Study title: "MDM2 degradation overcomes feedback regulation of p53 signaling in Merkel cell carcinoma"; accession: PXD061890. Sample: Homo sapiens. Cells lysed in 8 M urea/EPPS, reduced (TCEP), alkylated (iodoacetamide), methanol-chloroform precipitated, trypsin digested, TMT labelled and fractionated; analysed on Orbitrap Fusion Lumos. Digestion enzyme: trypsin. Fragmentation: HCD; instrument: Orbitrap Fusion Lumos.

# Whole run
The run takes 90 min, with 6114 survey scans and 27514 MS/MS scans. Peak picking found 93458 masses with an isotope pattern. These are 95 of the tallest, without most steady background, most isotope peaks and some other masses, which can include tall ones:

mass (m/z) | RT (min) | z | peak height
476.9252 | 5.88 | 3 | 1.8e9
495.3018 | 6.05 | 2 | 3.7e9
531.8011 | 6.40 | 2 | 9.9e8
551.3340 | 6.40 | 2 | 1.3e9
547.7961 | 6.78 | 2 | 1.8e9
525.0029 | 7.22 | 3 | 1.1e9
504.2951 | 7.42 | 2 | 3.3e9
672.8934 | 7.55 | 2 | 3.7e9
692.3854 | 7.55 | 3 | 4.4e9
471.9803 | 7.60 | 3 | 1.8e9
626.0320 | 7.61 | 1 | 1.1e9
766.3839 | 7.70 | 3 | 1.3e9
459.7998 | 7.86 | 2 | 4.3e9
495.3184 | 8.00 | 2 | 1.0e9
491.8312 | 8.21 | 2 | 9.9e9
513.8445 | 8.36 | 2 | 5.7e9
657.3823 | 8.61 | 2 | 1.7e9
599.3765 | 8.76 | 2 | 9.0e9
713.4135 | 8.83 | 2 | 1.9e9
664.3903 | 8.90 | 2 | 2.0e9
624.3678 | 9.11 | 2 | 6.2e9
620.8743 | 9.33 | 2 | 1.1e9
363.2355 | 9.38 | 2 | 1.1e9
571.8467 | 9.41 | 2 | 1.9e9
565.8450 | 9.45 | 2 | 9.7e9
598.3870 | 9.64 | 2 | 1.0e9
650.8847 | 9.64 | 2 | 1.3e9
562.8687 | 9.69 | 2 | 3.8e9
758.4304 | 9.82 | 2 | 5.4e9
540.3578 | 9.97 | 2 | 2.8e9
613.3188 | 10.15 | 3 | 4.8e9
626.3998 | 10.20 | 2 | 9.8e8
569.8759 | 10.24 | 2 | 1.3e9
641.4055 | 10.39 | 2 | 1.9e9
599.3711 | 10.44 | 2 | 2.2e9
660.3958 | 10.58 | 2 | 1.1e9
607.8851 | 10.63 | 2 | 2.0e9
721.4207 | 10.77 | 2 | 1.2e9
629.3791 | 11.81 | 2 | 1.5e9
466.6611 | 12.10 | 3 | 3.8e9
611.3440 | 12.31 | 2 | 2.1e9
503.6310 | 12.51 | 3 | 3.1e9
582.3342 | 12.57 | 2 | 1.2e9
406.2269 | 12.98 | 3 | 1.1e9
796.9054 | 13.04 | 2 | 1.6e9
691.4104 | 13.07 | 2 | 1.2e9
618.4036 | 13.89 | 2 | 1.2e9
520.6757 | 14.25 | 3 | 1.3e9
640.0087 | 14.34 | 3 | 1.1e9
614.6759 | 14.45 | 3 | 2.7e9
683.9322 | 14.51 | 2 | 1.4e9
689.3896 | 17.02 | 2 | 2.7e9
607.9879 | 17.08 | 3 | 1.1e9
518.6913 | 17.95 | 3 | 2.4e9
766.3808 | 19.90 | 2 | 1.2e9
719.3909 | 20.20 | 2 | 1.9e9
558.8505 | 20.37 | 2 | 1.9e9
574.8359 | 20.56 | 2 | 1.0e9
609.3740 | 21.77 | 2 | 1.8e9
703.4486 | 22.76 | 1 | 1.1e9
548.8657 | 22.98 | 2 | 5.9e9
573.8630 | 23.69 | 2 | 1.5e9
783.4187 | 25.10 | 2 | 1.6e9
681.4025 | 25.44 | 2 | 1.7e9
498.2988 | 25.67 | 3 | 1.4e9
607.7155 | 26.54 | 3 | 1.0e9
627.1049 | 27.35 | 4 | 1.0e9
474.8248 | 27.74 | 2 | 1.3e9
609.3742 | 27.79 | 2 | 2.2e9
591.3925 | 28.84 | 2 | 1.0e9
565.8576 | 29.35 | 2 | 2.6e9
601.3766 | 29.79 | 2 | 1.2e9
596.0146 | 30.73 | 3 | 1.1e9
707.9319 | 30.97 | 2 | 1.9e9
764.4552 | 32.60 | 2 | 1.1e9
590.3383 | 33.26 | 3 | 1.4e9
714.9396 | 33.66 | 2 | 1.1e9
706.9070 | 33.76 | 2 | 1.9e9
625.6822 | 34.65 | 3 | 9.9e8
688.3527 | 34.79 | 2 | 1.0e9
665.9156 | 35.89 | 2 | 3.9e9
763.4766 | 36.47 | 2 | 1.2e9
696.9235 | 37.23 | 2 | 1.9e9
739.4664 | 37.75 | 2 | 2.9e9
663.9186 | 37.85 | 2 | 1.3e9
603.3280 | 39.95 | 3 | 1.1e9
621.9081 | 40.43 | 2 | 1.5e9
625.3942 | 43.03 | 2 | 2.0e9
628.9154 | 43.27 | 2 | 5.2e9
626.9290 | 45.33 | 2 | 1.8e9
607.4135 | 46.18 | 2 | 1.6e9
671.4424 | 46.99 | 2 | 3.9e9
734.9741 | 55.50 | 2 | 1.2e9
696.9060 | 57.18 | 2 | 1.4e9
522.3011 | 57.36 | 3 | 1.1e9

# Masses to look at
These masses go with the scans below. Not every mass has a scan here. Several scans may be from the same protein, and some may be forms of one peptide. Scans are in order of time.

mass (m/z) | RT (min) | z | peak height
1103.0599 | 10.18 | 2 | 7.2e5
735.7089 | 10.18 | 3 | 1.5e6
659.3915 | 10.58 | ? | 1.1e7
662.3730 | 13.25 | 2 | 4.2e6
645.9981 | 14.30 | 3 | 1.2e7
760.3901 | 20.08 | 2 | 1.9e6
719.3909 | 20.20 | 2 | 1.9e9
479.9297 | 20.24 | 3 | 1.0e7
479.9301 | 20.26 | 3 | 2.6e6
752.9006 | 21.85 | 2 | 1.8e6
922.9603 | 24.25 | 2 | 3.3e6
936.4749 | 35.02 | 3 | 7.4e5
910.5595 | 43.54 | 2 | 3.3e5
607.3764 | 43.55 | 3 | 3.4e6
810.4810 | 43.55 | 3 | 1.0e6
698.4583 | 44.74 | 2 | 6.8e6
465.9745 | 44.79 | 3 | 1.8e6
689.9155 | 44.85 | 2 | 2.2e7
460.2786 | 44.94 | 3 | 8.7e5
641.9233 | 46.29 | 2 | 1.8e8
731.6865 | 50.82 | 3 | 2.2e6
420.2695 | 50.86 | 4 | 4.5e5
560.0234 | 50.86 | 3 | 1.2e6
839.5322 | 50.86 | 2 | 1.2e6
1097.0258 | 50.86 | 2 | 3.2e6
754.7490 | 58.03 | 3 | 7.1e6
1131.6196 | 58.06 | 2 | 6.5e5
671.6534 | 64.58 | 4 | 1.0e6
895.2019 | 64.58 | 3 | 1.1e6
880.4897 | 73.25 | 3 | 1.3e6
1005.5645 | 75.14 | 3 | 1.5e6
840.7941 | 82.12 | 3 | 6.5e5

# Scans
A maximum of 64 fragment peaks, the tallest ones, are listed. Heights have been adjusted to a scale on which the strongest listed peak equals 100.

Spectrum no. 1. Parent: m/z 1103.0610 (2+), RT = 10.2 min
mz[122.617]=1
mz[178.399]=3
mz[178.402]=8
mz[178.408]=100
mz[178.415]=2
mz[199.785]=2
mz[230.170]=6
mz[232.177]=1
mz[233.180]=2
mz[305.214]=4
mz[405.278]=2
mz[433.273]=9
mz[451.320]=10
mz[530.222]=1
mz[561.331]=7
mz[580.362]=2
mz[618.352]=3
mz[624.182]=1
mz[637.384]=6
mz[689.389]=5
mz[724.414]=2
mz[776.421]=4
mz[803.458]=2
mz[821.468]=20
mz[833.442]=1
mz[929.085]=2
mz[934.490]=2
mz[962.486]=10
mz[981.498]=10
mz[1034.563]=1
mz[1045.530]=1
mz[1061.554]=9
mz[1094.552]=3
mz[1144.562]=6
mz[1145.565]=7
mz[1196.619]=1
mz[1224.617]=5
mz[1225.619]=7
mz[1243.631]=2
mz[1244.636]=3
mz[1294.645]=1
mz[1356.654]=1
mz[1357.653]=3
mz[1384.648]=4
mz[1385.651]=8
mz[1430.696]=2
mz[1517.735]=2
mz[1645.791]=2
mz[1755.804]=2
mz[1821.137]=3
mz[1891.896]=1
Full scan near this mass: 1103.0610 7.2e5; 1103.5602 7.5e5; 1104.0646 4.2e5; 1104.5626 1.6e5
Annotated peaks: 305.214 = tag ion; 405.278 = a1; 433.273 = b1; 451.320 = y1; 561.331 = b2; 580.362 = y2; 618.352 = b3; 637.384 = y3; 689.389 = b4; 724.414 = y4; 776.421 = b5; 803.458 = y5-H2O; 821.468 = y5; 833.442 = b6; 934.490 = a7; 962.486 = b7; 981.498 = y6; 1061.554 = b8; 1094.552 = prec-NH3++; 1144.562 = y7; 1145.565 = y7 13C; 1196.619 = a9; 1224.617 = b9; 1225.619 = y8-H2O; 1243.631 = y8; 1356.654 = a10; 1384.648 = b10; 1755.804 = y14-NH3
Peptide call: [TMTpro]-QQGASGEVYC[Carbamidomethyl]PSGEK[TMTpro]
Conf.: 0.99

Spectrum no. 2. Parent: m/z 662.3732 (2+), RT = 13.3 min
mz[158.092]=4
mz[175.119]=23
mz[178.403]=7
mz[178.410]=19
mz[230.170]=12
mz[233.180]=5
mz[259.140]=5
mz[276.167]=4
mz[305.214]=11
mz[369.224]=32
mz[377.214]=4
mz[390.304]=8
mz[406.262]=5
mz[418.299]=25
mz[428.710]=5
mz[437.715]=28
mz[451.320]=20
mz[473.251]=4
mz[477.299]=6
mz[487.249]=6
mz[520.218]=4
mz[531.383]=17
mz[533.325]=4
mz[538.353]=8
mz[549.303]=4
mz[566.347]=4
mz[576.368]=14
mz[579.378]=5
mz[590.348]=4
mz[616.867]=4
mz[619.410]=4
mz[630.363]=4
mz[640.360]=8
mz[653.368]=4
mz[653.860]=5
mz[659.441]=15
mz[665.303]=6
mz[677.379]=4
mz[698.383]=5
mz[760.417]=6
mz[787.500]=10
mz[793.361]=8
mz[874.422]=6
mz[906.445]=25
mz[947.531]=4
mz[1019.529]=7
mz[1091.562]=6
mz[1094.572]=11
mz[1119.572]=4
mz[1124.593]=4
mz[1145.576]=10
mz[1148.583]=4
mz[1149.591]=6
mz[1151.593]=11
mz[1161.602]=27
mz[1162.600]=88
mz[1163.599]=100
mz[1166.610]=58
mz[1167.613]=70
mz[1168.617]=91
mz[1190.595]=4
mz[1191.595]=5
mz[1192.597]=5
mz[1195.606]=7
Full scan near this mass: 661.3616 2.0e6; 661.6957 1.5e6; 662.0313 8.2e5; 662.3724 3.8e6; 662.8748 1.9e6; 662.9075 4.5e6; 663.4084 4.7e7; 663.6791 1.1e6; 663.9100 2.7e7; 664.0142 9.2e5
Annotated peaks: 158.092 = y1-NH3; 175.119 = y1; 259.140 = y2-NH3; 276.167 = y2; 305.214 = tag ion; 377.214 = y3; 390.304 = a1; 418.299 = b1; 520.218 = y4-NH3; 531.383 = b2; 653.368 = prec-H2O++; 653.860 = prec-NH3++; 659.441 = b3; 665.303 = y5; 787.500 = b4; 793.361 = y6; 906.445 = y7; 947.531 = b5
Peptide call: [TMTpro]-LLQQC[Carbamidomethyl]TTR
Conf.: 0.99

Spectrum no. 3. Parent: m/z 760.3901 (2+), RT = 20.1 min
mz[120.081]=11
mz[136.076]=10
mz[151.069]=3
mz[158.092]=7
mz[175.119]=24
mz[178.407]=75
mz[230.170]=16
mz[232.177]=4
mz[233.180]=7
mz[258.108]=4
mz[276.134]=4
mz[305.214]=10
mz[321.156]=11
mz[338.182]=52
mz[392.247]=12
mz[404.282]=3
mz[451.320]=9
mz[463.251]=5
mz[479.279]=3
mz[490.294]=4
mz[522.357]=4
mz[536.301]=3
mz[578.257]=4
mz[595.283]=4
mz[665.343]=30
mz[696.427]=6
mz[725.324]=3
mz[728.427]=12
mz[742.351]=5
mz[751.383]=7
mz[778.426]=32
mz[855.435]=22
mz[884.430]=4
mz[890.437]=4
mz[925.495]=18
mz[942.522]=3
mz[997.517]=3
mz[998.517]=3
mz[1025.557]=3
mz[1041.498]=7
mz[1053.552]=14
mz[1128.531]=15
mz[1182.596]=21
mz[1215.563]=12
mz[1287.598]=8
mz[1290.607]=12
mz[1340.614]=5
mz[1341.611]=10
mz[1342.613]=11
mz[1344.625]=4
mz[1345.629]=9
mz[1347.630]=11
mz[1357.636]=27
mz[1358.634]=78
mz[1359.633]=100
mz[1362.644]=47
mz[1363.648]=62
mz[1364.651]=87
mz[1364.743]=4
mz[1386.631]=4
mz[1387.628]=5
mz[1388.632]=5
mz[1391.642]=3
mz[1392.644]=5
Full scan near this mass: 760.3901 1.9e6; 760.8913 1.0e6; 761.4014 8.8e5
Annotated peaks: 120.081 = immonium F; 136.076 = immonium Y; 158.092 = y1-NH3; 175.119 = y1; 305.214 = tag ion; 321.156 = y2-NH3; 338.182 = y2; 392.247 = b1; 479.279 = b2; 536.301 = b3; 578.257 = y4-NH3; 595.283 = y4; 665.343 = b4; 725.324 = y5-NH3; 742.351 = y5; 751.383 = prec-H2O++; 778.426 = b5; 855.435 = y6; 925.495 = b6; 1025.557 = a7; 1041.498 = y8; 1053.552 = b7; 1128.531 = y9; 1182.596 = b8
Peptide call: [TMTpro]-SSGELFQEYR
Conf.: 0.99

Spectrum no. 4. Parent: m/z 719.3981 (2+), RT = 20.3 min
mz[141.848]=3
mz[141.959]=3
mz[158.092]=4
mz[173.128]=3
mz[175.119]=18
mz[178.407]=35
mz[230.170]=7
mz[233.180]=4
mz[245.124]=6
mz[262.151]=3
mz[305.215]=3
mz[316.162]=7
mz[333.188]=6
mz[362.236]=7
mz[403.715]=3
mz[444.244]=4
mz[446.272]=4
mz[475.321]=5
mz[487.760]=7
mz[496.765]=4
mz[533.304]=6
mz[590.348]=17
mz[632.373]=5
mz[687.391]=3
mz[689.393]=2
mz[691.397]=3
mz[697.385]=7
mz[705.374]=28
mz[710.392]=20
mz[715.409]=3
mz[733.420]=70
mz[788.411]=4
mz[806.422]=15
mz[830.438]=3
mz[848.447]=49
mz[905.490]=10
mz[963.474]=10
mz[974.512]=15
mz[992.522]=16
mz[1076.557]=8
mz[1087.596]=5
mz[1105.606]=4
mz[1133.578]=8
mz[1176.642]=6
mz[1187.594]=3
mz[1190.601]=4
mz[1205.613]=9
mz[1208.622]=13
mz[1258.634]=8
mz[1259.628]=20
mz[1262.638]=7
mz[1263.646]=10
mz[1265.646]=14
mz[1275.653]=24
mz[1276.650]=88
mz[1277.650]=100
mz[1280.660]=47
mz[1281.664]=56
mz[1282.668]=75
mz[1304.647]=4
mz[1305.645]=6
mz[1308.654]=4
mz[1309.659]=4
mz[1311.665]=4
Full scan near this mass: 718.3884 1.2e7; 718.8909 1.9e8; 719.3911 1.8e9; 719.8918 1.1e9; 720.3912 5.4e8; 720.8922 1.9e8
Annotated peaks: 158.092 = y1-NH3; 175.119 = y1; 245.124 = y2-NH3; 262.151 = y2; 305.215 = tag ion; 316.162 = y3-NH3; 333.188 = y3; 362.236 = b1; 446.272 = y4; 475.321 = b2; 533.304 = y5; 590.348 = b3; 632.373 = y6; 705.374 = b4; 710.392 = prec-H2O++; 715.409 = y7-H2O; 733.420 = y7; 788.411 = b5-H2O; 806.422 = b5; 830.438 = y8-H2O; 848.447 = y8; 905.490 = b6; 963.474 = y9; 974.512 = b7-H2O; 992.522 = b7; 1076.557 = y10; 1087.596 = b8-H2O; 1105.606 = b8; 1176.642 = b9
Peptide call: [TMTpro]-GLDDTVSIASR
Conf.: 0.99

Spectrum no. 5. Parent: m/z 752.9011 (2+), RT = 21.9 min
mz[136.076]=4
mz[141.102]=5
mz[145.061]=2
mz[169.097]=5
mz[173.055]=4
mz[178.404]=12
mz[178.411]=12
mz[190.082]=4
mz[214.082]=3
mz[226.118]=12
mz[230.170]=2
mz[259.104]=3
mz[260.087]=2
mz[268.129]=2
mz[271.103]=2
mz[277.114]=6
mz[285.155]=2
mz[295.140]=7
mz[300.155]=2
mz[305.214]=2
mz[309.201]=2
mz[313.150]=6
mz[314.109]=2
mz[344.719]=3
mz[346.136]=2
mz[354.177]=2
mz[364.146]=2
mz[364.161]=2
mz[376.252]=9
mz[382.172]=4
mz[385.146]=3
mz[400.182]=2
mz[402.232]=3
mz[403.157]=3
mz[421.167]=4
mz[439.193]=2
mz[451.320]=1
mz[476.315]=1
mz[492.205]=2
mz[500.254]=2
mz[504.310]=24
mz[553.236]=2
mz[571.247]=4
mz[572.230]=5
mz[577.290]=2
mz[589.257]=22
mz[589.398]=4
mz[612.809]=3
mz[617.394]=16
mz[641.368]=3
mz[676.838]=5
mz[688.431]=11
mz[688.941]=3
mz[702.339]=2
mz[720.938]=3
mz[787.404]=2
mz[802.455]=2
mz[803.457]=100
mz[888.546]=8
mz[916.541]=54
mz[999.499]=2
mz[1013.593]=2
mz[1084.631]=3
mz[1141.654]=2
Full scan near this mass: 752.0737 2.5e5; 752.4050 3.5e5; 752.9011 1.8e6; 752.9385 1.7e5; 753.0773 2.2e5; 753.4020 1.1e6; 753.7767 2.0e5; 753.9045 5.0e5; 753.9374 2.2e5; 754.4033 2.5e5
Annotated peaks: 141.102 = int(PA-CO); 145.061 = int(GS); 169.097 = int(PA); 173.055 = y2-NH3; 190.082 = y2; 226.118 = int(PAG); 259.104 = y3-H2O; 260.087 = y3-NH3; 277.114 = y3; 300.155 = int(IAD); 305.214 = tag ion; 313.150 = int(PAGS); 346.136 = y4-H2O; 364.146 = y4; 376.252 = b1; 400.182 = int(PAGSS); 403.157 = y5-H2O; 421.167 = y5; 476.315 = a2; 492.205 = y6; 504.310 = b2; 571.247 = y7-H2O; 572.230 = y7-NH3; 589.257 = y7; 589.398 = a3; 617.394 = b3; 688.431 = b4; 702.339 = y8; 803.457 = b5; 888.546 = a6; 916.541 = b6; 1013.593 = b7; 1084.631 = b8; 1141.654 = b9
Peptide call: [TMTpro]-AQIADLPAGSSGN
Conf.: 0.99

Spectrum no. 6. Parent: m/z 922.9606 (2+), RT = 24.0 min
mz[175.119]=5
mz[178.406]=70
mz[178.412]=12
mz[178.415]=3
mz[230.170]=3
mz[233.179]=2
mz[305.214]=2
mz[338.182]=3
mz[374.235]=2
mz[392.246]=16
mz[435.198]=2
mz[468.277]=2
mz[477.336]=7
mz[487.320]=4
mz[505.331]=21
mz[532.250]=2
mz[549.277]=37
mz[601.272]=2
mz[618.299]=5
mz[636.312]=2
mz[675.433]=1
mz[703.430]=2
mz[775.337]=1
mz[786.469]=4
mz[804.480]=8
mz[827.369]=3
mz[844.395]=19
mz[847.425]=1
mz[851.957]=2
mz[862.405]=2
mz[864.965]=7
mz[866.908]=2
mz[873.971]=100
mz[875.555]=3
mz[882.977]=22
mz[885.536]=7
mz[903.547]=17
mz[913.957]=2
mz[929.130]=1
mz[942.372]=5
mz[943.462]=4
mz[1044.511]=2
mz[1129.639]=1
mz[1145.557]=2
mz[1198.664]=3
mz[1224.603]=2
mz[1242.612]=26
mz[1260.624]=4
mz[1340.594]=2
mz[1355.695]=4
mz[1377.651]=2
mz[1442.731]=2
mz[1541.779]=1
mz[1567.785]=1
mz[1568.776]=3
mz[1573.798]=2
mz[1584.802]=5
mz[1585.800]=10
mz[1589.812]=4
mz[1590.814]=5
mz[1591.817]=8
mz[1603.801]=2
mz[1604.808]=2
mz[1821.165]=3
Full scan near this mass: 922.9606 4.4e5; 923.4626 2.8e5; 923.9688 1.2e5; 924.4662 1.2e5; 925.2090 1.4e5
Annotated peaks: -
Peptide call: no confident match

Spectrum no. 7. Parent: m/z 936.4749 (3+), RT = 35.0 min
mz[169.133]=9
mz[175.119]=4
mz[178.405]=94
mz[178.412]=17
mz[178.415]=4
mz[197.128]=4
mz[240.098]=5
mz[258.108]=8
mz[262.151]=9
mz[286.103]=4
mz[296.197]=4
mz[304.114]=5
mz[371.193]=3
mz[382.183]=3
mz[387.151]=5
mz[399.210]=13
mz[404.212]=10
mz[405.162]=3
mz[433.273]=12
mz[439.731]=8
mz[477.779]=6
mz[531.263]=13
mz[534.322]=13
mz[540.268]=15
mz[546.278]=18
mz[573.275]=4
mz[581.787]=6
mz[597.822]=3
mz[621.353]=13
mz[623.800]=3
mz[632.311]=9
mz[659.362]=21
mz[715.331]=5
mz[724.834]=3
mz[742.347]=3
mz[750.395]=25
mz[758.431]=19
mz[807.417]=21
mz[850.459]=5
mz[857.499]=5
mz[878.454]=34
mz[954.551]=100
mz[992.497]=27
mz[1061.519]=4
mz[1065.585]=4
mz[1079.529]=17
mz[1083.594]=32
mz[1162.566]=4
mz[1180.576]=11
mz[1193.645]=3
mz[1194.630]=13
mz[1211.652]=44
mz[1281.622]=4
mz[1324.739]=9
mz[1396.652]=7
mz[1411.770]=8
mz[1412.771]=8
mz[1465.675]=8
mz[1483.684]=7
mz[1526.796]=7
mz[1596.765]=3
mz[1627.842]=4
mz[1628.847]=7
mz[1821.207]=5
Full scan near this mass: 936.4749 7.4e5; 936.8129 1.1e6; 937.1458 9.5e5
Annotated peaks: 169.133 = int(PV-CO); 175.119 = y1; 197.128 = int(PV); 240.098 = int(QE-H2O); 258.108 = int(QE); 262.151 = y2; 286.103 = int(TDS-H2O); 296.197 = int(PVV); 304.114 = int(TDS); 371.193 = int(IQE); 382.183 = y3-NH3; 399.210 = y3; 405.162 = int(STTD); 433.273 = b1; 477.779 = y8++; 534.322 = b2; 546.278 = y4; 597.822 = y10-NH3++; 621.353 = b3; 659.362 = y5; 750.395 = b4; 758.431 = y6; 807.417 = b5; 850.459 = a6; 857.499 = y7; 878.454 = b6; 954.551 = y8; 992.497 = b7; 1061.519 = b8-H2O; 1065.585 = y9-H2O; 1079.529 = b8; 1083.594 = y9; 1162.566 = b9-H2O; 1180.576 = b9; 1193.645 = y10-H2O; 1194.630 = y10-NH3; 1211.652 = y10; 1281.622 = b10; 1324.739 = y11; 1396.652 = b11; 1411.770 = y12; 1412.771 = y12 13C; 1465.675 = b12-H2O; 1483.684 = b12; 1526.796 = y13; 1596.765 = b13; 1627.842 = y14; 1628.847 = y14 13C
Peptide call: [TMTpro]-QTSEGANSTTDSIQEPVVLFHSR
Conf.: 0.99

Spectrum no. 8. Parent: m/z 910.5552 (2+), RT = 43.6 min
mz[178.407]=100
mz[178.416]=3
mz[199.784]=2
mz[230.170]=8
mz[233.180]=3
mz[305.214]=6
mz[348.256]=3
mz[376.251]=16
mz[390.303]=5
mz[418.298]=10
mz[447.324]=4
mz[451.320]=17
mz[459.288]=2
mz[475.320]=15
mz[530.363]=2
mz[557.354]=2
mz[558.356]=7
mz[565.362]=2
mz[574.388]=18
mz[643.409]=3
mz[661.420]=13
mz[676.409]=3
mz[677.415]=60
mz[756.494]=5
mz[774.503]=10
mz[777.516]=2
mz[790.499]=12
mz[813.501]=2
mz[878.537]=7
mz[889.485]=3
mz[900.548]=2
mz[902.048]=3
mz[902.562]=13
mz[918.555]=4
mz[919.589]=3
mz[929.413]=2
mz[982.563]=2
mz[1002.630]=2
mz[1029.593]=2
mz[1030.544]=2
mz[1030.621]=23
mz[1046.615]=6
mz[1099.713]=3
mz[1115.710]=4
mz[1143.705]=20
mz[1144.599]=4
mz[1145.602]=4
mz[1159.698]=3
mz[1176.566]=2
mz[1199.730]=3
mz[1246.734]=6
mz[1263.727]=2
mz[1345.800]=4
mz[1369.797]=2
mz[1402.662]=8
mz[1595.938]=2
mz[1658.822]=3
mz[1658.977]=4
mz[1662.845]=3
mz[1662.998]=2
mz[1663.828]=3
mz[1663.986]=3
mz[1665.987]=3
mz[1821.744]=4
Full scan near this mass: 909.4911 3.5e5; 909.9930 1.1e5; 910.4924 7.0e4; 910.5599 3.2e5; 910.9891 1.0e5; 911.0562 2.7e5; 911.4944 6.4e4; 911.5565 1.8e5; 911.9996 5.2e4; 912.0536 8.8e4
Annotated peaks: 305.214 = tag ion; 348.256 = a1; 376.251 = b1; 447.324 = a2; 451.320 = y1; 475.320 = b2; 574.388 = b3; 643.409 = b4-H2O; 661.420 = b4; 677.415 = y3; 756.494 = b5-H2O; 774.503 = b5; 790.499 = y4; 900.548 = y5-H2O; 902.048 = prec-NH3++; 902.562 = b6; 918.555 = y5; 1002.630 = a7; 1029.593 = y6-NH3; 1030.621 = b7; 1046.615 = y6; 1115.710 = a8; 1143.705 = b8; 1159.698 = y7; 1246.734 = y8; 1345.800 = y9; 1369.797 = b10
Peptide call: [TMTpro]-AVVSLQQLPEK[TMTpro]
Conf.: 0.90

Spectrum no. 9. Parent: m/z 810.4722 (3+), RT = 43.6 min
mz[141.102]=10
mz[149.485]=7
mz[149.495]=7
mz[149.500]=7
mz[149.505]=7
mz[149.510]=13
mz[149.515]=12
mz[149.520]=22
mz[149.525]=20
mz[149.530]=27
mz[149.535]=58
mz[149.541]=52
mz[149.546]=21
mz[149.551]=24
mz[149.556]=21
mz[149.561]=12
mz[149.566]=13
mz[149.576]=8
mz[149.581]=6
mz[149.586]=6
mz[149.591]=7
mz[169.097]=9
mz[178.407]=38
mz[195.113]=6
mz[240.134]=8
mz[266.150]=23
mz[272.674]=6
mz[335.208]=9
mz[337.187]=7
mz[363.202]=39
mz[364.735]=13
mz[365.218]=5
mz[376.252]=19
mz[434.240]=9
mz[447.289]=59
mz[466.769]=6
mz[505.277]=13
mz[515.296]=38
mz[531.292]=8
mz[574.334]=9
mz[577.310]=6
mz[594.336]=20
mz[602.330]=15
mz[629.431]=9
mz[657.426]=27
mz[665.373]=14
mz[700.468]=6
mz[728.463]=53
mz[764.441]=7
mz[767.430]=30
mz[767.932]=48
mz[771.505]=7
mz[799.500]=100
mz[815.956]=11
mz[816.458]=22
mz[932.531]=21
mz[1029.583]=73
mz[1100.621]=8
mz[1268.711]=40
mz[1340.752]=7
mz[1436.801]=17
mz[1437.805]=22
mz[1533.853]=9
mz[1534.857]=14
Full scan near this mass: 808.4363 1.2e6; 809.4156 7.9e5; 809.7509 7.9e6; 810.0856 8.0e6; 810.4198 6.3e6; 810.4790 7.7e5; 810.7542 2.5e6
Annotated peaks: 141.102 = int(AP-CO); 169.097 = int(AP); 195.113 = int(PP); 240.134 = int(AAP); 266.150 = int(APP); 337.187 = int(AAPP); 363.202 = int(APPP); 365.218 = int(PPAV); 376.252 = b1; 434.240 = int(PPAPA); 447.289 = b2; 466.769 = y10++; 505.277 = int(PPAPAA); 515.296 = y11++; 531.292 = int(PPPAPA); 577.310 = y6-NH3; 594.336 = y6; 629.431 = a4; 657.426 = b4; 665.373 = y7; 700.468 = a5; 728.463 = b5; 764.441 = y8; 767.430 = y17++; 767.932 = y17++ 13C; 771.505 = a6; 799.500 = b6; 815.956 = y18++; 932.531 = y10; 1029.583 = y11; 1100.621 = y12; 1268.711 = y14; 1436.801 = y16; 1437.805 = y16 13C; 1533.853 = y17; 1534.857 = y17 13C
Peptide call: [TMTpro]-AAPLAAPPPAPAAPPAVAPPAGPR
Conf.: 0.99

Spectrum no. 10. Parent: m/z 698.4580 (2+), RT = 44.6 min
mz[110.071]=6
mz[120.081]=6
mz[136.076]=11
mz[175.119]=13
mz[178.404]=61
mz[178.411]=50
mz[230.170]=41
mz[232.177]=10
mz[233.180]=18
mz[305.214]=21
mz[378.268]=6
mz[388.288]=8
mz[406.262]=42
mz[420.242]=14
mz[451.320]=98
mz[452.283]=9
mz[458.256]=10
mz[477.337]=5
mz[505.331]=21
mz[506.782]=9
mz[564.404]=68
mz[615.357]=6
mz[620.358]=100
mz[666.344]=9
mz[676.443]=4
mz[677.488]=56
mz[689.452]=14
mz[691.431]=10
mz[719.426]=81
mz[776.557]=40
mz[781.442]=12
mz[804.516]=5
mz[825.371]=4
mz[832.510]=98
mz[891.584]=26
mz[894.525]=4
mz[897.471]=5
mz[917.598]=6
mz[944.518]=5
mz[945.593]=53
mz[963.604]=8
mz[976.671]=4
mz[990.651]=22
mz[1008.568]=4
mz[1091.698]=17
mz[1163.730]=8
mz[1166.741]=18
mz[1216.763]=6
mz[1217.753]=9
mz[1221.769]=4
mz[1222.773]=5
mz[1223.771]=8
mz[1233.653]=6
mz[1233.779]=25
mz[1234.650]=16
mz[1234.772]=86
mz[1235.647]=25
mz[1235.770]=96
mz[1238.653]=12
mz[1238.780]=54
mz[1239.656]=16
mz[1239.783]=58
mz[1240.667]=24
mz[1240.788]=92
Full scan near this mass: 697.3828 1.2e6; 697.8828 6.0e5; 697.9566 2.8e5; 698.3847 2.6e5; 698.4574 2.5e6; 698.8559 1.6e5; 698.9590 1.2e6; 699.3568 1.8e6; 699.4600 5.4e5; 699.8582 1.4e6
Annotated peaks: 305.214 = tag ion; 378.268 = a1; 406.262 = b1; 451.320 = y1; 477.337 = a2; 505.331 = b2; 564.404 = y2; 620.358 = b3; 677.488 = y3; 689.452 = prec-H2O++; 691.431 = a4; 719.426 = b4; 776.557 = y4; 804.516 = a5; 832.510 = b5; 891.584 = y5; 917.598 = a6; 945.593 = b6; 990.651 = y6
Peptide call: [TMTpro]-TVDVLLK[TMTpro]
Conf.: 0.99

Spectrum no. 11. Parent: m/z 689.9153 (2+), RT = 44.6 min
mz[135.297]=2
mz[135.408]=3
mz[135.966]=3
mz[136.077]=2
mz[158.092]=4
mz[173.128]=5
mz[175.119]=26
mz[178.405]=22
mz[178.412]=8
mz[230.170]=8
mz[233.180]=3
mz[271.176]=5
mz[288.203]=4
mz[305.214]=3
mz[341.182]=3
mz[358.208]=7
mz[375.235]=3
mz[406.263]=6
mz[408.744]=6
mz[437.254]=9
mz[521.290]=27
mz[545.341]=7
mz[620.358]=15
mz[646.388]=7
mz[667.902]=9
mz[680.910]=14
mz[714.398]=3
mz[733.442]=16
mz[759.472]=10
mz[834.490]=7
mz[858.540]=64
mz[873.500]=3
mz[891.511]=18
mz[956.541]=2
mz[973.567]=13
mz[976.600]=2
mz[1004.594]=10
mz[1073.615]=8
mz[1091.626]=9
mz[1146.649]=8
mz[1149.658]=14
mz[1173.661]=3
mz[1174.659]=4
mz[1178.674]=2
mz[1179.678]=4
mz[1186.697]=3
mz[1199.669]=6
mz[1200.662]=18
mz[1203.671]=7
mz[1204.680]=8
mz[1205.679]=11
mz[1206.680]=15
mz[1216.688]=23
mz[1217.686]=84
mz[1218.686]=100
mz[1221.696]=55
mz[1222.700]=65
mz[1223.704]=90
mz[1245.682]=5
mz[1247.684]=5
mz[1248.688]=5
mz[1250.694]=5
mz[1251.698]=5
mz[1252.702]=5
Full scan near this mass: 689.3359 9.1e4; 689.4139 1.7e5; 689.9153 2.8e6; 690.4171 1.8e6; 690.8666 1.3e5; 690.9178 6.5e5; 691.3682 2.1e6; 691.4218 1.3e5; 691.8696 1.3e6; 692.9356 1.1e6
Annotated peaks: 158.092 = y1-NH3; 175.119 = y1; 271.176 = y2-NH3; 288.203 = y2; 305.214 = tag ion; 358.208 = y3-NH3; 375.235 = y3; 406.263 = b1; 521.290 = b2; 545.341 = y5; 620.358 = b3; 646.388 = y6; 680.910 = prec-H2O++; 733.442 = b4; 759.472 = y7; 834.490 = b5; 858.540 = y8; 873.500 = b6-H2O; 891.511 = b6; 956.541 = y9-NH3; 973.567 = y9; 976.600 = a7; 1004.594 = b7; 1073.615 = b8-H2O; 1091.626 = b8; 1186.697 = b9-H2O
Peptide call: [TMTpro]-TDVLTGLSIR
Conf.: 0.99

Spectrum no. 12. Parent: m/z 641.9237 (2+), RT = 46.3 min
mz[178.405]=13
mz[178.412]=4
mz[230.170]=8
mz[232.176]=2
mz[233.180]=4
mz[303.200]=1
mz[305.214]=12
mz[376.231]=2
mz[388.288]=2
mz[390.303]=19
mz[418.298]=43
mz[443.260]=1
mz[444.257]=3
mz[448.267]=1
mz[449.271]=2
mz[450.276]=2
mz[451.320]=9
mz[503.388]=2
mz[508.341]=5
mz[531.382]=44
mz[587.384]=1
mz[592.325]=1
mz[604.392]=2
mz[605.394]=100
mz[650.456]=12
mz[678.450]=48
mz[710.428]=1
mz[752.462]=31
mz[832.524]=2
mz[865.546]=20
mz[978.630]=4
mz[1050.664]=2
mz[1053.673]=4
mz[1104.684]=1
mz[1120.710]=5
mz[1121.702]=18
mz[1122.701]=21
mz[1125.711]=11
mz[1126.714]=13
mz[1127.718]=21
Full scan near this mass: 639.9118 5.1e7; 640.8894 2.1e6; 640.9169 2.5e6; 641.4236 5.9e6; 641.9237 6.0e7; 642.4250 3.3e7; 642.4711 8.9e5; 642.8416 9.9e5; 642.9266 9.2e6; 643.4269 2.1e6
Annotated peaks: 305.214 = tag ion; 390.303 = a1; 418.298 = b1; 503.388 = a2; 531.382 = b2; 752.462 = y6; 865.546 = y7
Peptide call: [TMTpro]-LIRPRAPR
Conf.: 0.75
Other possibilities: none of these, 0.25

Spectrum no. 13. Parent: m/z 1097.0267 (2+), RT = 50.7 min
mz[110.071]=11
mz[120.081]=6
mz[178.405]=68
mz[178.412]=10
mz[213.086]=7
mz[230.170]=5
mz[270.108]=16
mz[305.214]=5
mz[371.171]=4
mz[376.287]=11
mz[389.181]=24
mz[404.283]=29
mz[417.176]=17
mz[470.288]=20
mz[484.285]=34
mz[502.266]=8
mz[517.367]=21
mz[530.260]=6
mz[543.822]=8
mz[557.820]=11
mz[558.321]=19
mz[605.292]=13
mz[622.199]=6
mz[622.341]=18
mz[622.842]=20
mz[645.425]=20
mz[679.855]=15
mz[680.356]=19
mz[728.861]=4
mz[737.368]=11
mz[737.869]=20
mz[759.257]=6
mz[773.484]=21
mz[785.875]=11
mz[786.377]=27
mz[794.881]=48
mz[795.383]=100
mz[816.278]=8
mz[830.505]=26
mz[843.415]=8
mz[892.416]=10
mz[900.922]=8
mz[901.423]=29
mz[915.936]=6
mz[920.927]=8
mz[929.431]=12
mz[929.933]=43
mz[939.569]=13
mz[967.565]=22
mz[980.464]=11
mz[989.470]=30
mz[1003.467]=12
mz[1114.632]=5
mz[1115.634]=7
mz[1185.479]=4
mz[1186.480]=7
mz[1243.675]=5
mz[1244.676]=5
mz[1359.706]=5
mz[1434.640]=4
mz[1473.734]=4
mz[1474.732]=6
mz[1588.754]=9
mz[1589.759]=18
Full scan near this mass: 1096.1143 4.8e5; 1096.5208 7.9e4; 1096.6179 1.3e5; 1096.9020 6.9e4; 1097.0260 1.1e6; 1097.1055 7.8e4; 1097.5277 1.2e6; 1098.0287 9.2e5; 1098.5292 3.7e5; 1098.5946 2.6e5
Annotated peaks: 110.071 = immonium H; 120.081 = immonium F; 270.108 = int(PDG); 305.214 = tag ion; 376.287 = a1; 404.283 = b1; 417.176 = int(PDGF); 517.367 = b2; 530.260 = int(PDGFL); 605.292 = y6; 622.341 = b8++; 622.842 = b8++ 13C; 645.425 = b3; 679.855 = b9++; 680.356 = b9++ 13C; 728.861 = b10-NH3++; 737.368 = b10++; 737.869 = b10++ 13C; 773.484 = b4; 785.875 = b11-H2O++; 794.881 = b11++; 830.505 = b5; 843.415 = b12++; 892.416 = b13-NH3++; 900.922 = b13++; 920.927 = b14-NH3++; 929.431 = b14++; 939.569 = a6; 967.565 = b6; 1114.632 = b7; 1243.675 = b8; 1244.676 = b8 13C; 1473.734 = b10; 1474.732 = b10 13C; 1588.754 = b11; 1589.759 = b11 13C
Peptide call: [TMTpro]-VLQQGHFEDDDPDGFLG
Conf.: 0.99

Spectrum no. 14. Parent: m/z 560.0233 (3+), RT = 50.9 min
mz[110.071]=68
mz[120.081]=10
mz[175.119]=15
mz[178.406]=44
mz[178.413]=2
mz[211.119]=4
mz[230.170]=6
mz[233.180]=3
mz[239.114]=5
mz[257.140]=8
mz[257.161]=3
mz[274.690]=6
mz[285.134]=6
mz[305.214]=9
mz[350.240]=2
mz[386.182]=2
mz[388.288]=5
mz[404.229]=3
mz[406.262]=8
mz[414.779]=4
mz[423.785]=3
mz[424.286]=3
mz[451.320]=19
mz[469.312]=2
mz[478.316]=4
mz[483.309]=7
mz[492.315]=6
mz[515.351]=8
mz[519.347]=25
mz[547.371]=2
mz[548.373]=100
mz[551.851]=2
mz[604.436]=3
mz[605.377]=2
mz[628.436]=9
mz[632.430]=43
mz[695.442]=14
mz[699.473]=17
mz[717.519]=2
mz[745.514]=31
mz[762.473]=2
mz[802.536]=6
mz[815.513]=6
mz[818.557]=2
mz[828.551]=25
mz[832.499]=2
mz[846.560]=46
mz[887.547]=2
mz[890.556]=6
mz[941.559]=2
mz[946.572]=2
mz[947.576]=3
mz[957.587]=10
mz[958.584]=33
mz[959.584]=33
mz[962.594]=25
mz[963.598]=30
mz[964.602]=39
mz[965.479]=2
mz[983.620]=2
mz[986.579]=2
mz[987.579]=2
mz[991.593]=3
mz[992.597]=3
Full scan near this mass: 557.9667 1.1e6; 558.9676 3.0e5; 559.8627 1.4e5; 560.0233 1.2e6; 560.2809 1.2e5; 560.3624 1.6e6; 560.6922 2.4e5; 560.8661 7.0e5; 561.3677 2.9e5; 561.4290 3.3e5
Annotated peaks: 110.071 = immonium H; 120.081 = immonium F; 211.119 = int(TH-CO); 239.114 = int(TH); 257.140 = int(HF-CO); 274.690 = y2++; 285.134 = int(HF); 305.214 = tag ion; 386.182 = int(THF); 406.262 = b1; 451.320 = y1; 483.309 = b6-H2O++; 492.315 = b6++; 519.347 = b2; 548.373 = y2; 604.436 = a3; 632.430 = b3; 695.442 = y3; 717.519 = a4; 745.514 = b4; 828.551 = b5-H2O; 832.499 = y4; 846.560 = b5; 983.620 = b6
Peptide call: [TMTpro]-TLILTHFPK[TMTpro]
Conf.: 0.99

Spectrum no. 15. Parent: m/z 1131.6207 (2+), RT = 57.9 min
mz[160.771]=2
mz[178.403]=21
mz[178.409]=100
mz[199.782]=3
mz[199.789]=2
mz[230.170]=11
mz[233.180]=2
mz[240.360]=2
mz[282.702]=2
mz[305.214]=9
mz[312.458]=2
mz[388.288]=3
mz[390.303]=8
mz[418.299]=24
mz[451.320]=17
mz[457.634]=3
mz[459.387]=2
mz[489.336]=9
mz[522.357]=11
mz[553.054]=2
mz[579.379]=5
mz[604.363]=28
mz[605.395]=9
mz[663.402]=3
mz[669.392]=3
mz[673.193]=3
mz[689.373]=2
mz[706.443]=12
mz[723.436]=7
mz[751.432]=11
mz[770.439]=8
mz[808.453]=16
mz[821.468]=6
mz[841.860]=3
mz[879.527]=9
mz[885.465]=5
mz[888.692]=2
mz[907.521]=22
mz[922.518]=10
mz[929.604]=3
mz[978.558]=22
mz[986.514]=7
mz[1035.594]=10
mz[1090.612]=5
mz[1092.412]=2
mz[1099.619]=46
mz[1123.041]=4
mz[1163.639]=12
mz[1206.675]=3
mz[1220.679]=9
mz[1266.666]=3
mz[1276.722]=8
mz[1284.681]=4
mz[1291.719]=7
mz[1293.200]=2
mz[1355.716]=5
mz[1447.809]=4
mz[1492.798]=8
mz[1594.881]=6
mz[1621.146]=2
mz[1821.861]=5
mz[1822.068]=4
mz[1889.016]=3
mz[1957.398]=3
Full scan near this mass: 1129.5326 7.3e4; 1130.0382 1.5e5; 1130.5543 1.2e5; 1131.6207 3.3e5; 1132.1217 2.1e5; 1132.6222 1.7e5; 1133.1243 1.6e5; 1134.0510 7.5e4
Annotated peaks: 305.214 = tag ion; 390.303 = a1; 418.299 = b1; 451.320 = y1; 489.336 = b2; 522.357 = y2; 604.363 = b3; 605.395 = y3-CH4SO; 669.392 = y3; 706.443 = y4-CH4SO; 723.436 = a4; 751.432 = b4; 770.439 = y4; 808.453 = b5; 821.468 = y5-CH4SO; 879.527 = a6; 885.465 = y5; 907.521 = b6; 922.518 = y6-CH4SO; 978.558 = b7; 986.514 = y6; 1035.594 = y7-CH4SO; 1099.619 = prec-CH4SO++; 1163.639 = b9; 1220.679 = y9-CH4SO; 1266.666 = y9-H2O; 1276.722 = b10; 1284.681 = y9; 1291.719 = y10-CH4SO; 1355.716 = y10; 1447.809 = y12-CH4SO; 1492.798 = b12; 1594.881 = y13-CH4SO
Peptide call: [TMTpro]-LADFGVAGQLTDTM[Oxidation]AK[TMTpro]
Conf.: 0.99

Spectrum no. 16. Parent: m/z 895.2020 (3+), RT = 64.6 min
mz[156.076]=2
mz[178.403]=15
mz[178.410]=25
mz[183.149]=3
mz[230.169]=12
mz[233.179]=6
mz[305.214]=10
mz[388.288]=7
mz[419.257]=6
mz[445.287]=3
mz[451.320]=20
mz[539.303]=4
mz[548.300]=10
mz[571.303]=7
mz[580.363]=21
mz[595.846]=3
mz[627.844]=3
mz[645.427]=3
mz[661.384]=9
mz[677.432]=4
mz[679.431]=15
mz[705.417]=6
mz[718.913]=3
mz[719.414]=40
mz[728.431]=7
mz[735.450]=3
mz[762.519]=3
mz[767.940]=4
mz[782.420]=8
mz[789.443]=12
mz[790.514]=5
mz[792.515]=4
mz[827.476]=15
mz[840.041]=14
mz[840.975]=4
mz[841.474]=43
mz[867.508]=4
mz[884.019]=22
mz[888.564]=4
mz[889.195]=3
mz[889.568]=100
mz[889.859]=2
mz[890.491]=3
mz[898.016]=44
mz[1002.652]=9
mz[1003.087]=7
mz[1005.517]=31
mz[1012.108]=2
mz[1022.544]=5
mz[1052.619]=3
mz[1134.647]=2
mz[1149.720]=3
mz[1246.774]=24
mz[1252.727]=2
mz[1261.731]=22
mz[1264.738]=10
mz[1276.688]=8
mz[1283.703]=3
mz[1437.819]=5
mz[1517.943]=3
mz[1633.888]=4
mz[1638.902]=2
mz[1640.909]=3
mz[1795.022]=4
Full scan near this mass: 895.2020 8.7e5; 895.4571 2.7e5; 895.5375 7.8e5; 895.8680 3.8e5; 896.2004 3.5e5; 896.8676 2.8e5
Annotated peaks: 305.214 = tag ion; 419.257 = b1; 445.287 = y5++; 451.320 = y1; 548.300 = b2; 580.363 = y2; 661.384 = b3; 677.432 = int(K[TMTpro]PF); 679.431 = y3; 719.414 = b7++; 767.940 = b8++; 789.443 = b4; 790.514 = int(K[TMTpro]PFI); 792.515 = y4; 840.041 = y9++; 841.474 = b9++; 889.195 = prec-H2O+++; 889.568 = y5; 890.491 = b5; 898.016 = b10++; 1002.652 = y6; 1003.087 = b12++; 1005.517 = b6; 1012.108 = y12++; 1052.619 = b13++; 1149.720 = y7; 1246.774 = y8; 1437.819 = b7; 1795.022 = b10
Peptide call: [TMTpro]-NELQTDK[TMTpro]PFIPLVEK[TMTpro]
Conf.: 0.99

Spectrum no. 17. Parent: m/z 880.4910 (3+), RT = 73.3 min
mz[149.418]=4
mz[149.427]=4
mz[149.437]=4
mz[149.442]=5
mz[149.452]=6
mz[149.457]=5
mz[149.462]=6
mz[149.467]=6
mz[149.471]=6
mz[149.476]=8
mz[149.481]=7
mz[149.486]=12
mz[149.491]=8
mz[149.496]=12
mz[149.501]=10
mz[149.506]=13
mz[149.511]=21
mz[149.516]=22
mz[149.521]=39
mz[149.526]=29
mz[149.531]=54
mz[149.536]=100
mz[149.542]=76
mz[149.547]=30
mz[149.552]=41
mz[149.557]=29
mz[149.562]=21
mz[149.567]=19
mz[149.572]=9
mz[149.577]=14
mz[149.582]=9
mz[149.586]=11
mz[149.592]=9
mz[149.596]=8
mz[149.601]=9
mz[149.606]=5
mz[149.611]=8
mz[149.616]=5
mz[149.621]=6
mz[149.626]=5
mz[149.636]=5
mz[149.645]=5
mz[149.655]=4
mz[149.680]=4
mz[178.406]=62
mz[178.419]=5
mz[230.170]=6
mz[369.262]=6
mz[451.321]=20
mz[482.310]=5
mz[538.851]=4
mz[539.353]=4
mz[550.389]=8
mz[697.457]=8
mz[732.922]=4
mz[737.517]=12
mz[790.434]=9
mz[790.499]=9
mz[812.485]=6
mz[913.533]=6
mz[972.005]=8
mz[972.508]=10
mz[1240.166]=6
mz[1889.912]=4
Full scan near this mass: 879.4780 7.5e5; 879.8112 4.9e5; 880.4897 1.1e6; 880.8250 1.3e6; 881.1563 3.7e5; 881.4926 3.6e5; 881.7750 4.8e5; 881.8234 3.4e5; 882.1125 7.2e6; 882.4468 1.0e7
Annotated peaks: 369.262 = b1++; 451.321 = y1; 482.310 = b3++; 538.851 = b4++; 539.353 = b4++ 13C; 550.389 = y2; 697.457 = y3; 732.922 = b7++; 737.517 = b1; 790.434 = b8++; 812.485 = y4; 913.533 = y5; 972.005 = b11++; 972.508 = b11++ 13C
Peptide call: [TMTpro]-K[TMTpro]PELWSDDFTDFVK[TMTpro]
Conf.: 0.90

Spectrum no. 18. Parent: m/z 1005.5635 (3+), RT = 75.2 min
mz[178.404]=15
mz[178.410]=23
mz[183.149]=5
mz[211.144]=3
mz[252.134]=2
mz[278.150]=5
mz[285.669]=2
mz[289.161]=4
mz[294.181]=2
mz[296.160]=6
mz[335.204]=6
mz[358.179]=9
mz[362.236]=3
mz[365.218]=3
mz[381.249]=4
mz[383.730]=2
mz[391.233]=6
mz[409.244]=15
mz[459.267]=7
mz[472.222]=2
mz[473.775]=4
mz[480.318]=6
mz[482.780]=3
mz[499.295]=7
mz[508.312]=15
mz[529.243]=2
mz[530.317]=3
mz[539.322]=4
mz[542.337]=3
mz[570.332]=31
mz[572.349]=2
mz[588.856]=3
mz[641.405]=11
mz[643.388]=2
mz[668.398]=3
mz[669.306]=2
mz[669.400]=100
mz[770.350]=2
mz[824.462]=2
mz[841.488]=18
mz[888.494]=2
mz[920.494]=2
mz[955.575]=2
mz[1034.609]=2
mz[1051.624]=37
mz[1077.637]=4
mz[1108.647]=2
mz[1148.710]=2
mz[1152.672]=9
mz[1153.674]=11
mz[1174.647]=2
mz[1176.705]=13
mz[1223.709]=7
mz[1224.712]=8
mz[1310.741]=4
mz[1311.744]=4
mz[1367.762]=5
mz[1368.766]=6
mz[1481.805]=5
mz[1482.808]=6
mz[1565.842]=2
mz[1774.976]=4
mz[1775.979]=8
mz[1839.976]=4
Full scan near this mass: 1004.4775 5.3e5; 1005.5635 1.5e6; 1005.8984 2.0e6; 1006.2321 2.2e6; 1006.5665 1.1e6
Annotated peaks: 183.149 = int(PL-CO); 211.144 = int(PL); 278.150 = int(PPT-H2O); 285.669 = b3++; 289.161 = y3; 294.181 = int(VPP); 296.160 = int(PPT); 335.204 = b4++; 358.179 = int(PLM[Oxidation]); 362.236 = b1; 365.218 = int(AVPP); 383.730 = b5++; 409.244 = int(PPTL); 459.267 = y5; 472.222 = int(PLM[Oxidation]N); 473.775 = b7-H2O++; 482.780 = b7++; 499.295 = b2; 508.312 = int(PPTLV); 529.243 = int(PLM[Oxidation]NG); 530.317 = b8-H2O++; 539.322 = b8++; 542.337 = a3; 570.332 = b3; 572.349 = y6; 588.856 = b9++; 641.405 = a4; 643.388 = y7; 669.400 = b4; 824.462 = b13++; 841.488 = y9; 1051.624 = y11; 1077.637 = b8; 1148.710 = a9; 1152.672 = y12; 1153.674 = y12 13C; 1176.705 = b9; 1223.709 = y13; 1224.712 = y13 13C; 1310.741 = y14; 1311.744 = y14 13C; 1367.762 = y15; 1368.766 = y15 13C; 1481.805 = y16; 1482.808 = y16 13C; 1774.976 = y19-CH4SO; 1775.979 = y19-CH4SO 13C
Peptide call: [TMTpro]-GHAVPPTLVPLM[Oxidation]NGSATPLPTALGLGGR
Conf.: 0.99

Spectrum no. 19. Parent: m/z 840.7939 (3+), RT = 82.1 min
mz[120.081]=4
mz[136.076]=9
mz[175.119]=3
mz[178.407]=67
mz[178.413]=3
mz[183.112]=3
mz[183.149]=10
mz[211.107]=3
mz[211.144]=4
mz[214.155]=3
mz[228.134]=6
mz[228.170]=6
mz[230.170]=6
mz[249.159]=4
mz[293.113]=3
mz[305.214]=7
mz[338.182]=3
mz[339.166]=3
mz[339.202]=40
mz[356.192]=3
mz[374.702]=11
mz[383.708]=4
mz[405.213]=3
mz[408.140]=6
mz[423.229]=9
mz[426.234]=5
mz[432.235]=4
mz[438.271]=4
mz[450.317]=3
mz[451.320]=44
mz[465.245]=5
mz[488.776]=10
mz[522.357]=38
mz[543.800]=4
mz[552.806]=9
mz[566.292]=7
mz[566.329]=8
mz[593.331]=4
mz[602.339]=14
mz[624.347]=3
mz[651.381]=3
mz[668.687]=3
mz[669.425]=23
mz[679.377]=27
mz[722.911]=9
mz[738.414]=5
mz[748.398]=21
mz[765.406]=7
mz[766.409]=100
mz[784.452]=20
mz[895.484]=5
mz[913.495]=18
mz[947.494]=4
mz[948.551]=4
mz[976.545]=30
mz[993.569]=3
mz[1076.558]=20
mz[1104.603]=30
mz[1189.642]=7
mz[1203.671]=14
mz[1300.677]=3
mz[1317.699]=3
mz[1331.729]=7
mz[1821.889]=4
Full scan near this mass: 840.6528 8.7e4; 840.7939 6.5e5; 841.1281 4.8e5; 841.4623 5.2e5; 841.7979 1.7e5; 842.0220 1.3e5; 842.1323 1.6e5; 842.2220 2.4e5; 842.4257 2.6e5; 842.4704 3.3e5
Annotated peaks: 120.081 = immonium F; 136.076 = immonium Y; 183.149 = int(PL-CO); 211.144 = int(PL); 228.134 = int(QV); 293.113 = int(YE); 305.214 = tag ion; 339.202 = int(PLQ); 356.192 = int(QVQ); 405.213 = int(QLY); 408.140 = int(YED); 426.234 = int(SPLQ); 438.271 = int(PLQV); 451.320 = y1; 465.245 = b1; 522.357 = y2; 566.292 = b2; 566.329 = int(PLQVQ); 651.381 = a3; 669.425 = y3; 679.377 = b3; 738.414 = a4; 748.398 = b4-H2O; 766.409 = b4; 784.452 = y4; 895.484 = y5-H2O; 913.495 = y5; 948.551 = a6; 976.545 = b6; 1076.558 = y6; 1104.603 = b7; 1189.642 = y7; 1203.671 = b8; 1300.677 = y8-NH3; 1317.699 = y8; 1331.729 = b9
Peptide call: [TMTpro]-C[Carbamidomethyl]TLSPLQVQLYEDFAK[TMTpro]
Conf.: 0.99

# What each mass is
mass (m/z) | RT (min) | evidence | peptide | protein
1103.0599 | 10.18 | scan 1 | [TMTpro]-QQGASGEVYC[Carbamidomethyl]PSGEK[TMTpro] | IRF2BP2
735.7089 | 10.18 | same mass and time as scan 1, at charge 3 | [TMTpro]-QQGASGEVYC[Carbamidomethyl]PSGEK[TMTpro] | IRF2BP2
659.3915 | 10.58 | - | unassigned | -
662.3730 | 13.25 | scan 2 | [TMTpro]-LLQQC[Carbamidomethyl]TTR | BTAF1
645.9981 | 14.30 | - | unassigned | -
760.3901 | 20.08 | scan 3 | [TMTpro]-SSGELFQEYR | SPEN
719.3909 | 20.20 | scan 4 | [TMTpro]-GLDDTVSIASR | SPEN
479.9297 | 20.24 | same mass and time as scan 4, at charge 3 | [TMTpro]-GLDDTVSIASR | SPEN
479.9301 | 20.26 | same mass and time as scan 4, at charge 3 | [TMTpro]-GLDDTVSIASR | SPEN
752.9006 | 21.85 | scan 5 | [TMTpro]-AQIADLPAGSSGN | BTAF1
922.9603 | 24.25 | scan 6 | unassigned | -
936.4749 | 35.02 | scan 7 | [TMTpro]-QTSEGANSTTDSIQEPVVLFHSR | SPEN
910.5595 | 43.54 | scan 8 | [TMTpro]-AVVSLQQLPEK[TMTpro] | BTAF1
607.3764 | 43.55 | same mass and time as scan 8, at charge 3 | [TMTpro]-AVVSLQQLPEK[TMTpro] | BTAF1
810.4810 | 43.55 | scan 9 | [TMTpro]-AAPLAAPPPAPAAPPAVAPPAGPR | SAMD1
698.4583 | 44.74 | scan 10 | [TMTpro]-TVDVLLK[TMTpro] | BTAF1
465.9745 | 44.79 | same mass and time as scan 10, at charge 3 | [TMTpro]-TVDVLLK[TMTpro] | BTAF1
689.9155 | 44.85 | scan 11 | [TMTpro]-TDVLTGLSIR | SAMD1
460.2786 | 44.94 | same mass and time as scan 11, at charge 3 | [TMTpro]-TDVLTGLSIR | SAMD1
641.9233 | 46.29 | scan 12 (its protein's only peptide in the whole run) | [TMTpro]-LIRPRAPR (uncertain) | GIMAP6, if the peptide is right (rests on one peptide)
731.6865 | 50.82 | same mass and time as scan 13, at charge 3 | [TMTpro]-VLQQGHFEDDDPDGFLG | SAMD1
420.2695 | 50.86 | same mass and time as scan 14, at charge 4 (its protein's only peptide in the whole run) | [TMTpro]-TLILTHFPK[TMTpro] | KAT2A (or a close relative) (rests on one peptide)
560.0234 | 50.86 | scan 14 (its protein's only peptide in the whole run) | [TMTpro]-TLILTHFPK[TMTpro] | KAT2A (or a close relative) (rests on one peptide)
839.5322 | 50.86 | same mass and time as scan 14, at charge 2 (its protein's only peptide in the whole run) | [TMTpro]-TLILTHFPK[TMTpro] | KAT2A (or a close relative) (rests on one peptide)
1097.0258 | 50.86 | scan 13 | [TMTpro]-VLQQGHFEDDDPDGFLG | SAMD1
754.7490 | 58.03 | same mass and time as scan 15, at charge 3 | [TMTpro]-LADFGVAGQLTDTM[Oxidation]AK[TMTpro] | STK3 (or a close relative)
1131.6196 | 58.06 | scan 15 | [TMTpro]-LADFGVAGQLTDTM[Oxidation]AK[TMTpro] | STK3 (or a close relative)
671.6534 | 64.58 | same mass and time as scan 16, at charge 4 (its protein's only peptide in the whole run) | [TMTpro]-NELQTDK[TMTpro]PFIPLVEK[TMTpro] | ARMT1 (rests on one peptide)
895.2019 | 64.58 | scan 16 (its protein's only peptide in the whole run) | [TMTpro]-NELQTDK[TMTpro]PFIPLVEK[TMTpro] | ARMT1 (rests on one peptide)
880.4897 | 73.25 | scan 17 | [TMTpro]-K[TMTpro]PELWSDDFTDFVK[TMTpro] | STK3
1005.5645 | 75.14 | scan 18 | [TMTpro]-GHAVPPTLVPLM[Oxidation]NGSATPLPTALGLGGR | IRF2BP2
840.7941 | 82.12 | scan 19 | [TMTpro]-C[Carbamidomethyl]TLSPLQVQLYEDFAK[TMTpro] | BTAF1

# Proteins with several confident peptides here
- Scans 1 and 18: 2 peptides of Interferon regulatory factor 2-binding protein 2 (IRF2BP2, Q7Z5L9). These scans cover residues 181-208 and 540-554 of its 587 residues.
- Scans 2, 5, 8, 10 and 19: 5 peptides of TATA-binding protein-associated factor 172 (BTAF1, O14981). These scans cover residues 390-396, 863-873, 904-911, 996-1008 and 1522-1537 of its 1849 residues.
- Scans 3, 4 and 7: 3 peptides of Msx2-interacting protein (SPEN, Q96T58). These scans cover residues 90-100, 1564-1586 and 3298-3307 of its 3664 residues.
- Scans 9, 11 and 13: 3 peptides of Sterile alpha motif domain-containing protein 1 (SAMD1, Q6SPF0). These scans cover residues 174-197, 499-508 and 522-538 of its 538 residues.
- Scans 15 and 17: 2 peptides of Serine/threonine-protein kinase 3 (STK3, Q13188). These scans cover residues 162-177 and 243-256 of its 491 residues. 1 of the peptides could also come from a close relative.